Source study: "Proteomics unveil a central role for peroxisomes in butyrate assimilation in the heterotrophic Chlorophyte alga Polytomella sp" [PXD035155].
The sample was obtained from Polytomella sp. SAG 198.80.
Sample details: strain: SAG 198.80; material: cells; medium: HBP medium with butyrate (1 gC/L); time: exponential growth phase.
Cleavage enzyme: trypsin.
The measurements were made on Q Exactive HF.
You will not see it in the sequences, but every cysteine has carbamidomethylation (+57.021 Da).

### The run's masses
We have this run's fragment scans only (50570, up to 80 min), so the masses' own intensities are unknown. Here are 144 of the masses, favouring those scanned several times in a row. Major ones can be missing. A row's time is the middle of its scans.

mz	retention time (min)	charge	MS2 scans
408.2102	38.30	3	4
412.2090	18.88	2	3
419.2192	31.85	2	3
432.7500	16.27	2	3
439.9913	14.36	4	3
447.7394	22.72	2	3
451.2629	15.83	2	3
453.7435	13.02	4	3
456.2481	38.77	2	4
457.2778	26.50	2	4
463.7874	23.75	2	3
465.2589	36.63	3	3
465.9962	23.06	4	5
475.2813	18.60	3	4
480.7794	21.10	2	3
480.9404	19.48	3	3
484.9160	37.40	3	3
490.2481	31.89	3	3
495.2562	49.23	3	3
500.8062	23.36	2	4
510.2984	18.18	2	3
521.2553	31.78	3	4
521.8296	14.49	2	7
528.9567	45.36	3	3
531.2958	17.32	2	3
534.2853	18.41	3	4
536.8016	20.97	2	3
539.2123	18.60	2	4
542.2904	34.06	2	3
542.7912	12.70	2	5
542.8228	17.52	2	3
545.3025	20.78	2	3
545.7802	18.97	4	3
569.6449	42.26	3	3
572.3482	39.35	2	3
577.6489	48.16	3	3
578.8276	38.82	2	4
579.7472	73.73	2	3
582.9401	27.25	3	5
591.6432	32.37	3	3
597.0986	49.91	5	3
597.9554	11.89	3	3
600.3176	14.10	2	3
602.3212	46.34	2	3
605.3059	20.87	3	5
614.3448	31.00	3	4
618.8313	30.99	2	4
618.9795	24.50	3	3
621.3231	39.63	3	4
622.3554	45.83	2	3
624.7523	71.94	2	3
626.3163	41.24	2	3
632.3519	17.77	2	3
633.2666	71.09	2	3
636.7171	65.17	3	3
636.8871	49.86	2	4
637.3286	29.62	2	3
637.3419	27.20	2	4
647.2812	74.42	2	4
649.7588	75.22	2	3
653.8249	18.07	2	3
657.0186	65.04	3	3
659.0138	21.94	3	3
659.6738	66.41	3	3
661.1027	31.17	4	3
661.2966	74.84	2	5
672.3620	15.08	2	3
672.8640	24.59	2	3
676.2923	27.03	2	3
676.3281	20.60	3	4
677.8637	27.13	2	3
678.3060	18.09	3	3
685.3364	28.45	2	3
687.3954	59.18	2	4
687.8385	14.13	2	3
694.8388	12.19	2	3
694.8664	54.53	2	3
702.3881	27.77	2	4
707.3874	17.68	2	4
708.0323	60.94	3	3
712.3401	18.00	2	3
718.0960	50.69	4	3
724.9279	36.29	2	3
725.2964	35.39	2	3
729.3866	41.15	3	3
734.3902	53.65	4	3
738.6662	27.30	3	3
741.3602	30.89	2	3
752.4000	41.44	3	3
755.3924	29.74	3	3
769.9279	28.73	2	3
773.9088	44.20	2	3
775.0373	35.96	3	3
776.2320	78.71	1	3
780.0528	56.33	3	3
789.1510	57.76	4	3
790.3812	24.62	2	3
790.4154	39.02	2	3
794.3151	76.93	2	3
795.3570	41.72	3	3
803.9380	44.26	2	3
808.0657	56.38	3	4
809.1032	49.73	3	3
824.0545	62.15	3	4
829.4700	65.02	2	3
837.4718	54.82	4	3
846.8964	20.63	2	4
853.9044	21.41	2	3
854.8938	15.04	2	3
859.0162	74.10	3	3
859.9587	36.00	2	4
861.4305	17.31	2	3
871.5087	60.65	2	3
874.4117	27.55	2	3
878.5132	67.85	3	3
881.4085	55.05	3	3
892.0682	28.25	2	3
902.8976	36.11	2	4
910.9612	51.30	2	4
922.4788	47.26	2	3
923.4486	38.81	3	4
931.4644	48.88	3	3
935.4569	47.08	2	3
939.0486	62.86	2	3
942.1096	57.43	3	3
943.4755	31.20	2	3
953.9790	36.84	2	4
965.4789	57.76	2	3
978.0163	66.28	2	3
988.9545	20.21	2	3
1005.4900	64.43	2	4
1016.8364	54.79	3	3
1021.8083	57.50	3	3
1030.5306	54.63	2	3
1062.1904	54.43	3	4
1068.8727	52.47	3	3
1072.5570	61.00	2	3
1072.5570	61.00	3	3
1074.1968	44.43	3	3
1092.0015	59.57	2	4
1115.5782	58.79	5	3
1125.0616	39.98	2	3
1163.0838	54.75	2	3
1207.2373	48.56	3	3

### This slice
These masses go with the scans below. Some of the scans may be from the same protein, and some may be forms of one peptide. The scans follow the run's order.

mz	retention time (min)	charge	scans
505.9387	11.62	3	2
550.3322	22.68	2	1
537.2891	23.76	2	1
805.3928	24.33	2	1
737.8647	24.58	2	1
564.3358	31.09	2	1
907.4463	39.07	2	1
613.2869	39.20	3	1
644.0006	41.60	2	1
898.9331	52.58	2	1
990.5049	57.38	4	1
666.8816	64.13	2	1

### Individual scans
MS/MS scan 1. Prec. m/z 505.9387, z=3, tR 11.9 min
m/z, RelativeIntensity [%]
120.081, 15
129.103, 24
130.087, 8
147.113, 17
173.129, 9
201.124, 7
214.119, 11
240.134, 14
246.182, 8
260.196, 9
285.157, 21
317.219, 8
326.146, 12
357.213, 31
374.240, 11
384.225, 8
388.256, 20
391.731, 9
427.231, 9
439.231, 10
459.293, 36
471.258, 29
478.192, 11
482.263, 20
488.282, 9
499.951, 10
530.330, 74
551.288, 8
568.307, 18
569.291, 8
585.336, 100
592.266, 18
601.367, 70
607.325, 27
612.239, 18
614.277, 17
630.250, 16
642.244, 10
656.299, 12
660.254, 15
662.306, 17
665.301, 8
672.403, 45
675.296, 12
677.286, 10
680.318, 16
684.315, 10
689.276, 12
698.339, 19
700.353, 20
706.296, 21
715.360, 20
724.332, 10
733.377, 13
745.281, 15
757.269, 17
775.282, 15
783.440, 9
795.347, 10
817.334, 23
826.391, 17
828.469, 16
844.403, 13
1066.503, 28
Fragment matches:
- y1-H2O, 129.103
- y1-NH3, 130.087
- y1, 147.113
- internal AAA, 214.119
- b2-H2O, 240.134
- y2, 246.182
- internal AAAA, 285.157
- y3, 317.219
- y4, 388.256
- y5, 459.293
- b4-H2O, 482.263
- y6, 530.330
- b5-H2O, 569.291
- y7, 601.367
- y8, 672.403
- b6-H2O, 698.339
- y9-NH3, 783.440
- b7-H2O, 826.391
- b7, 844.403
Assignment: EKLESEQAAAAAAVK 99%

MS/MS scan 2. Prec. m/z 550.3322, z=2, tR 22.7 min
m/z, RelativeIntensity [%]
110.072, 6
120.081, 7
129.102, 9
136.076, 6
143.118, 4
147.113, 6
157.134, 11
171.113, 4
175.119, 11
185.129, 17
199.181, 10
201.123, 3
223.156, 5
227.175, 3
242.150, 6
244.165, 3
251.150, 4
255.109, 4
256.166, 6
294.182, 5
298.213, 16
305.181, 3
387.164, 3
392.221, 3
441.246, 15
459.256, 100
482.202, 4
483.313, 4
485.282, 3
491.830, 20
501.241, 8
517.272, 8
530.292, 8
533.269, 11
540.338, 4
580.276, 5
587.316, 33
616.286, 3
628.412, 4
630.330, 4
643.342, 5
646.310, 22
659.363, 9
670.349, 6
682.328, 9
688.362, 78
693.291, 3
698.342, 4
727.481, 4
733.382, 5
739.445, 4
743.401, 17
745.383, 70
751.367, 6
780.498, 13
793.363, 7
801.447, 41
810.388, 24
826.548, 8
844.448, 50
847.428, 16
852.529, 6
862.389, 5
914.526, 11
Fragment matches: nothing assigned
Assignment: not identified

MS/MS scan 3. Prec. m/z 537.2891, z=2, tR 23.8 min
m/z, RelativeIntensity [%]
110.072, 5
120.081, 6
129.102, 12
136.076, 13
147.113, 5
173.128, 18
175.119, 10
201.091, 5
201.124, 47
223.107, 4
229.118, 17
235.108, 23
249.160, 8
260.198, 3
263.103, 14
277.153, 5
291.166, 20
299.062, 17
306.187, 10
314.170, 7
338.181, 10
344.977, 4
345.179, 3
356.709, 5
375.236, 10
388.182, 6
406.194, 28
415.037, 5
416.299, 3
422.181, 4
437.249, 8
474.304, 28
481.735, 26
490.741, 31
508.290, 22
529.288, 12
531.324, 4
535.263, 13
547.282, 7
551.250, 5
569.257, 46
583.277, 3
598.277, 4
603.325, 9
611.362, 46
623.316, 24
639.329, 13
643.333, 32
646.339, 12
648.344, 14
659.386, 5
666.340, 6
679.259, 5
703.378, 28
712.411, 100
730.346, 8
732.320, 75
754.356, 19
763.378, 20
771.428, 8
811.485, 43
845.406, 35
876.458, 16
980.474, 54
Fragment matches:
- Imm-H, 110.072
- Imm-F, 120.081
- y1, 175.119
- a2, 235.108
- b2, 263.103
- y5++, 306.187
- internal VTH, 338.181
- y6++, 356.709
- y3, 375.236
- internal VTHV, 437.249
- y4, 474.304
- y5, 611.362
- y6, 712.411
- y7, 811.485
Assignment: DFVTHVLSR 99%

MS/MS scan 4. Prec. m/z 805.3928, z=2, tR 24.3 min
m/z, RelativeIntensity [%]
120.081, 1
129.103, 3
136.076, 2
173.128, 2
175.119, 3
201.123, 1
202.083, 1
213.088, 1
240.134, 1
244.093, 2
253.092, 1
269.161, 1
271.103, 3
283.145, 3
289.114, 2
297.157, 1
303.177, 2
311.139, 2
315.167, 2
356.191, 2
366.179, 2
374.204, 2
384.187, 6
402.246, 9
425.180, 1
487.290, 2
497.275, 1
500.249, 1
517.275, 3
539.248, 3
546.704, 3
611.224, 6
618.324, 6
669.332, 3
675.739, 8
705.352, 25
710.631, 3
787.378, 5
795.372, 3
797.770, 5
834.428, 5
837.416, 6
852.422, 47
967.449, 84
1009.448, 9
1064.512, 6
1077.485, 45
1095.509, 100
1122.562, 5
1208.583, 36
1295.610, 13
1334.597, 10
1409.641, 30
Fragment matches:
- Imm-F, 120.081
- a2, 173.128
- y1, 175.119
- b2, 201.123
- internal SGG, 202.083
- b3-H2O, 240.134
- internal QD, 244.093
- internal SGGS, 289.114
- b4-H2O, 297.157
- y2, 303.177
- b4, 315.167
- b5-H2O, 384.187
- y3, 402.246
- b6-H2O, 497.275
- y4-NH3, 500.249
- y4, 517.275
- y9-H2O++, 539.248
- y5, 618.324
- y6, 705.352
- y7, 852.422
- y8, 967.449
- y9-H2O, 1077.485
- y9, 1095.509
- y10, 1208.583
Assignment: LSGGSIQDFSTDVQR 99%

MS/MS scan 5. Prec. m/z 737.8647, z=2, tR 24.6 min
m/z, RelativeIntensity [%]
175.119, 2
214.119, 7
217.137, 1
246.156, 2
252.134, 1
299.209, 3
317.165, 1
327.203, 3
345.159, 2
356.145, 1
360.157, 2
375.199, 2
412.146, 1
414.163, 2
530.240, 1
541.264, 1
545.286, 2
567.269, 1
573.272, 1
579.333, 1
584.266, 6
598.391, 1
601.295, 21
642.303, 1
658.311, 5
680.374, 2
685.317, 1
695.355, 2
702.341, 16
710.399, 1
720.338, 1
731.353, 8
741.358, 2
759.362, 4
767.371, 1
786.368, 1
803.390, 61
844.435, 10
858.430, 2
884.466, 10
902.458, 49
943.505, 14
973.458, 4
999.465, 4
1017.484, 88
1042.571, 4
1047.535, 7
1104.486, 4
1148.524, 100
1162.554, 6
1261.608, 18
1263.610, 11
Fragment matches:
- y1, 175.119
- b3, 214.119
- y2, 246.156
- a4, 299.209
- b4, 327.203
- internal PEE, 356.145
- internal IMD, 360.157
- y3, 375.199
- b6, 573.272
- y5-NH3, 584.266
- y5, 601.295
- y6-NH3, 685.317
- y6, 702.341
- y7-NH3, 786.368
- y7, 803.390
- y8, 902.458
- y9-H2O, 999.465
- y9, 1017.484
- y10, 1148.524
- y11, 1261.608
Assignment: GGVIMDVTTPEEAR 99%

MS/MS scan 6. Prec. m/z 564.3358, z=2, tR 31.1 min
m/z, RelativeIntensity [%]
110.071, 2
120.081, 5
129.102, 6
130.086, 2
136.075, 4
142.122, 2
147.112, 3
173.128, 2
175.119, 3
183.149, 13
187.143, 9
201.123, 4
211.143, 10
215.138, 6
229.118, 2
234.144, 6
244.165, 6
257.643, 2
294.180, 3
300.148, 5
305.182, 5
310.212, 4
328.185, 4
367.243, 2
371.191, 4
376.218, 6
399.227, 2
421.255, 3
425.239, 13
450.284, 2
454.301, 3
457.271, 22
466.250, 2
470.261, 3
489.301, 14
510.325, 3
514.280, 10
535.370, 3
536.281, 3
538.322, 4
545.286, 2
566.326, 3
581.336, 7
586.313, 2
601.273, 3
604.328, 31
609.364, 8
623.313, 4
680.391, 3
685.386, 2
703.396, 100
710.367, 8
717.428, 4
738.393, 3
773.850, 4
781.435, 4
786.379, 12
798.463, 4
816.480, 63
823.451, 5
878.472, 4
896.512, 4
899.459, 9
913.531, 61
Fragment matches:
- y1-H2O, 129.102
- y1-NH3, 130.086
- y1, 147.112
- internal PL-CO, 183.149
- a2, 187.143
- internal DL-CO, 201.123
- internal PL, 211.143
- b2, 215.138
- internal DL, 229.118
- y2, 234.144
- b3-H2O, 294.180
- y3, 305.182
- internal PLV, 310.212
- internal LVD, 328.185
- internal DLAA, 371.191
- y4, 376.218
- internal PLVD, 425.239
- y9++, 457.271
- y5, 489.301
- internal PLVDL, 538.322
- y6-H2O, 586.313
- y6, 604.328
- y7-H2O, 685.386
- y7, 703.396
- y8-H2O, 798.463
- y8, 816.480
- y9-NH3, 896.512
- y9, 913.531
Assignment: ITPLVDLAASK 99%

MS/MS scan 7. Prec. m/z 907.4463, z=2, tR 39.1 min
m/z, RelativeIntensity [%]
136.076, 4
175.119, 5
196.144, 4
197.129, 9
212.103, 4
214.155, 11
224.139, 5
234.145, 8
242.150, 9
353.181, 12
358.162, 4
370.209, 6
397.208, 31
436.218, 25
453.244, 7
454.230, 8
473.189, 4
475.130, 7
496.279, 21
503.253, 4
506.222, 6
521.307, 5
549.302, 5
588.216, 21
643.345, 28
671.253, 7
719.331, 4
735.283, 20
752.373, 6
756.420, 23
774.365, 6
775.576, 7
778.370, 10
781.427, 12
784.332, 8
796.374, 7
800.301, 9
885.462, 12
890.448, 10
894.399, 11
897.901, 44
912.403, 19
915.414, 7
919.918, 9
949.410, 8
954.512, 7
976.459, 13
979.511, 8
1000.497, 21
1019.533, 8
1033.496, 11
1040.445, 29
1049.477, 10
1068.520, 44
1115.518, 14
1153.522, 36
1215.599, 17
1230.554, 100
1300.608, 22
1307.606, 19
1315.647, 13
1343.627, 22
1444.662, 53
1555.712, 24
Fragment matches:
- Imm-Y, 136.076
- a2, 214.155
- b2-H2O, 224.139
- y2, 234.145
- b2, 242.150
- b3-NH3, 353.181
- internal DEL, 358.162
- b3, 370.209
- y3, 397.208
- b4-H2O, 453.244
- b4-NH3, 454.230
- internal DDEL, 473.189
- internal DDDE, 475.130
- y4, 496.279
- y5, 643.345
- y6, 756.420
- y13-NH3++, 778.370
- b7-H2O, 796.374
- y7, 885.462
- b8-NH3, 912.403
- y8, 1000.497
- b9-H2O, 1040.445
- y9, 1115.518
- b10-H2O, 1153.522
- y10, 1230.554
- b11-H2O, 1300.608
- y11, 1343.627
- y12, 1444.662
- y13-NH3, 1555.712
Assignment: QLQTIDDDELFVYSK 99%

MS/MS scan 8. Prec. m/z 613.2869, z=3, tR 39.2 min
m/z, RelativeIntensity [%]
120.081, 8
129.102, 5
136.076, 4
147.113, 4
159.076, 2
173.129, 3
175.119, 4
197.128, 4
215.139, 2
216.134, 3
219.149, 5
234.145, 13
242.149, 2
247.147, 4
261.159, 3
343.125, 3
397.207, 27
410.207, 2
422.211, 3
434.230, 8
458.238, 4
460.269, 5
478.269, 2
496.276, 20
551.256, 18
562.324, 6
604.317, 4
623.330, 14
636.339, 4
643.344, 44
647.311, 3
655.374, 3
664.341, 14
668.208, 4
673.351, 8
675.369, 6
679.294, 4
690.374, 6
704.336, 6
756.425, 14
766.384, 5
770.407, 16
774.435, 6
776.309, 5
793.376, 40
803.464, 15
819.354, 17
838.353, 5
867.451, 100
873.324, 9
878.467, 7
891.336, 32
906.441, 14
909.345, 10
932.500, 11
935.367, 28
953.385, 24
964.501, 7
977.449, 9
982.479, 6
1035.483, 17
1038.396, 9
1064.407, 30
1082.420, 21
Relative to scan 7, this peptide measures about 23.96 Da heavier. The peaks in common include scan 7's b2, y2, y3, y4, y5 and y6.
Fragment matches:
- Imm-F, 120.081
- y1-H2O, 129.102
- Imm-Y, 136.076
- y1, 147.113
- internal TI-H2O, 197.128
- internal TI, 215.139
- y2-H2O, 216.134
- y2, 234.145
- b2, 242.149
- internal LF, 261.159
- y3, 397.207
- internal FVY, 410.207
- y7-H2O++, 434.230
- y4-H2O, 478.269
- y4, 496.276
- y5, 643.344
- y6, 756.425
- b7, 838.353
- b8-H2O, 935.367
- b8, 953.385
- y8-H2O, 982.479
- b9-H2O, 1064.407
- b9, 1082.420
Assignment: QLQTIDDDELFVYSK + an aluminium ion in place of three protons (+23.958 Da) (site open) 90%

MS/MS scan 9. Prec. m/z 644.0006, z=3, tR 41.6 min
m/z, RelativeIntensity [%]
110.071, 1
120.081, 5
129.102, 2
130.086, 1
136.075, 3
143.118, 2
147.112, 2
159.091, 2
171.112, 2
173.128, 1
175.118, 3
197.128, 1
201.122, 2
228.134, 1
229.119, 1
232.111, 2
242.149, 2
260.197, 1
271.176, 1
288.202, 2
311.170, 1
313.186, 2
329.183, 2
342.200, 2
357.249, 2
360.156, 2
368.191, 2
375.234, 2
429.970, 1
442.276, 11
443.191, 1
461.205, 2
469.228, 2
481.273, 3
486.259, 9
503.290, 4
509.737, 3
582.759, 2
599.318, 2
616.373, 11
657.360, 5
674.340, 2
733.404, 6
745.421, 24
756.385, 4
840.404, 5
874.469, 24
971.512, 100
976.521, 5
Fragment matches:
- Imm-F, 120.081
- a2, 143.118
- b2, 171.112
- internal LS-CO, 173.128
- y1, 175.118
- internal LS, 201.122
- b3, 242.149
- y2-NH3, 271.176
- y2, 288.202
- internal LQS-H2O, 311.170
- internal AAGL, 313.186
- internal LQS, 329.183
- internal PDF, 360.156
- y3, 375.234
- internal PDFT, 461.205
- internal PEEL, 469.228
- b6-H2O, 481.273
- y8++, 486.259
- y4, 503.290
- y5, 616.373
- y6, 745.421
- y8, 971.512
Assignment: VAAGLSPDFTPEELQSIR 99%

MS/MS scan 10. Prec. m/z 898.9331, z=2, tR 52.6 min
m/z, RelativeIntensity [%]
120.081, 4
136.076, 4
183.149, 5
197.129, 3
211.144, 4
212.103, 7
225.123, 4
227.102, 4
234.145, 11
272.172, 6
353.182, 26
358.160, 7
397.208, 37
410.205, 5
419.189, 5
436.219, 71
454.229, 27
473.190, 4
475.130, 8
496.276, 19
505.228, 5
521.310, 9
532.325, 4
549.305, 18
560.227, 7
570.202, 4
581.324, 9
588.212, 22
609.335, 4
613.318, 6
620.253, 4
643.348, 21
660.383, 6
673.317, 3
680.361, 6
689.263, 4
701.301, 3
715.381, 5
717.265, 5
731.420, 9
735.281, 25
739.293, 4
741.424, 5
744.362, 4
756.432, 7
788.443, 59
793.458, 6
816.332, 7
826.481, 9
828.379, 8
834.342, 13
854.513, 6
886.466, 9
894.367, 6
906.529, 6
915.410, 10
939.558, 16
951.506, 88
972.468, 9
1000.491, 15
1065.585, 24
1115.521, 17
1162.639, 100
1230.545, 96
Relative to scan 7, the neutral mass is about 17.03 Da lighter. Recurring here: scan 7's y2, y3, y4, y5, y6, y8, y9 and y10. Shifted by that mass: scan 7's b2 to 225.123, b3 to 353.182.
Fragment matches:
- Imm-F, 120.081
- Imm-Y, 136.076
- a2, 197.129
- b2, 225.123
- y2, 234.145
- b3, 353.182
- internal DEL, 358.160
- y3, 397.208
- internal FVY, 410.205
- b4-H2O, 436.219
- b4, 454.229
- internal DDEL, 473.190
- internal DDDE, 475.130
- y4, 496.276
- internal DELF, 505.228
- b5-H2O, 549.305
- y5, 643.348
- y6, 756.432
- y8, 1000.491
- y9, 1115.521
- y10, 1230.545
Assignment: [-17.0265]-QLQTIDDDELFVYSK 99%

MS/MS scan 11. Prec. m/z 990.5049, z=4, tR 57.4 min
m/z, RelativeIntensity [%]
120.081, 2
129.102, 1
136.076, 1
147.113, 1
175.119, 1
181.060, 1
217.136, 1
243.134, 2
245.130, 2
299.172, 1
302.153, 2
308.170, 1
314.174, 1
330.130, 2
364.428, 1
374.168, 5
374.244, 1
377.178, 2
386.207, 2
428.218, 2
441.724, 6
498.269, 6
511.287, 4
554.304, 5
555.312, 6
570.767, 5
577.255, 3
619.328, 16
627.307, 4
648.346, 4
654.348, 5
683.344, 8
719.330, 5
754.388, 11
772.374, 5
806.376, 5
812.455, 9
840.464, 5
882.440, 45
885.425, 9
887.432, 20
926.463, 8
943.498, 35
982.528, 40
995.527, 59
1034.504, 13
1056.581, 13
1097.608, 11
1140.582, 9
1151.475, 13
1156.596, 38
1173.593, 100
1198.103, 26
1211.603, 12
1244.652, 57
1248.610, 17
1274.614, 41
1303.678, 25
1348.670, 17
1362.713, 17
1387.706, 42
Fragment matches:
- Imm-F, 120.081
- y1-H2O, 129.102
- Imm-Y, 136.076
- y1, 147.113
- internal LE, 243.134
- b3, 308.170
- internal DVD, 330.130
- y3, 374.244
- b8++, 441.724
- b9++, 498.269
- y4, 511.287
- b5, 554.304
- b11++, 619.328
- y5, 648.346
- b6, 683.344
- b7, 754.388
- b8, 882.440
- b9, 995.527
- y10, 1173.593
- y12, 1387.706
Assignment: IGHFVEAQILEALDVDYVDESEVLTPADEIHHINK 90%

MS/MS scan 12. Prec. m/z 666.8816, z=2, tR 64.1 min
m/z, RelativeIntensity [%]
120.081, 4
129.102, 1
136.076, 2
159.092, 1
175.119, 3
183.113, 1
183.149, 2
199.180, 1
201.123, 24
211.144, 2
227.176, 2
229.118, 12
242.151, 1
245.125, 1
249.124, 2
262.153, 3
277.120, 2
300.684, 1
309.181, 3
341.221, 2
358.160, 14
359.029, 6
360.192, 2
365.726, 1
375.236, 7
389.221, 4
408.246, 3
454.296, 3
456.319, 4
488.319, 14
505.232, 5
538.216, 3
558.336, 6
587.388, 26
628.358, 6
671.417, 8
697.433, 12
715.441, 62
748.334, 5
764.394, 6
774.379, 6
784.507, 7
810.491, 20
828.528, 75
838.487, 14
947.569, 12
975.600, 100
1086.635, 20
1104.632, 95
Fragment matches:
- Imm-F, 120.081
- y1, 175.119
- internal LL-CO, 199.180
- a2, 201.123
- internal LL, 227.176
- b2, 229.118
- internal LQ, 242.151
- y2-NH3, 245.125
- internal EF-CO, 249.124
- y2, 262.153
- internal EF, 277.120
- internal LQV, 341.221
- b3, 358.160
- y3, 375.236
- internal FLQ, 389.221
- y4, 488.319
- b4, 505.232
- y5, 587.388
- y6-H2O, 697.433
- y6, 715.441
- y7, 828.528
- y8, 975.600
- y9-H2O, 1086.635
- y9, 1104.632
Assignment: DIEFLQVLLSR 99%

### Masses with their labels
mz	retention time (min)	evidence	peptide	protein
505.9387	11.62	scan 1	EKLESEQAAAAAAVK	Uncharacterized protein (A0A7S0V0L4)
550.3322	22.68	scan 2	no label	-
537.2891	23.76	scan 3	DFVTHVLSR	Uncharacterized protein (A0A7S0V0L4)
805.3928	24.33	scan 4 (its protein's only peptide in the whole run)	LSGGSIQDFSTDVQR	SET domain-containing protein (A0A7S0YJP3) (rests on one peptide)
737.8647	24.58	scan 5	GGVIMDVTTPEEAR	pyridoxal 5'-phosphate synthase (glutamine hydrolyzing) (A0A7S0UN04)
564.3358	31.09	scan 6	ITPLVDLAASK	Uncharacterized protein (A0A7S0V0L4)
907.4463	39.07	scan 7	QLQTIDDDELFVYSK	pyridoxal 5'-phosphate synthase (glutamine hydrolyzing) (A0A7S0UN04)
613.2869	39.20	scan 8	QLQTIDDDELFVYSK + an aluminium ion in place of three protons (+23.958 Da) (site open)	pyridoxal 5'-phosphate synthase (glutamine hydrolyzing) (A0A7S0UN04)
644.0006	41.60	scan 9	VAAGLSPDFTPEELQSIR	Uncharacterized protein (A0A7S0V0L4)
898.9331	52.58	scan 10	[-17.0265]-QLQTIDDDELFVYSK	pyridoxal 5'-phosphate synthase (glutamine hydrolyzing) (A0A7S0UN04)
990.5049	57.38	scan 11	IGHFVEAQILEALDVDYVDESEVLTPADEIHHINK	pyridoxal 5'-phosphate synthase (glutamine hydrolyzing) (A0A7S0UN04)
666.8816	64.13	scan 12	DIEFLQVLLSR	Uncharacterized protein (A0A7S0V0L4)

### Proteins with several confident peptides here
- Scans 1, 3, 6, 9 and 12: 5 peptides of Uncharacterized protein (PPAR00522_LOCUS12824, A0A7S0V0L4, Polytomella parva). These scans cover residues 66-76, 197-214, 227-241, 556-564 and 647-657 of its 673 residues.
- Scans 5, 7, 8, 10 and 11: 3 peptides of pyridoxal 5'-phosphate synthase (glutamine hydrolyzing) (PPAR00522_LOCUS1067, A0A7S0UN04, Polytomella parva). These scans cover residues 22-35, 87-121 and 176-190 of its 296 residues.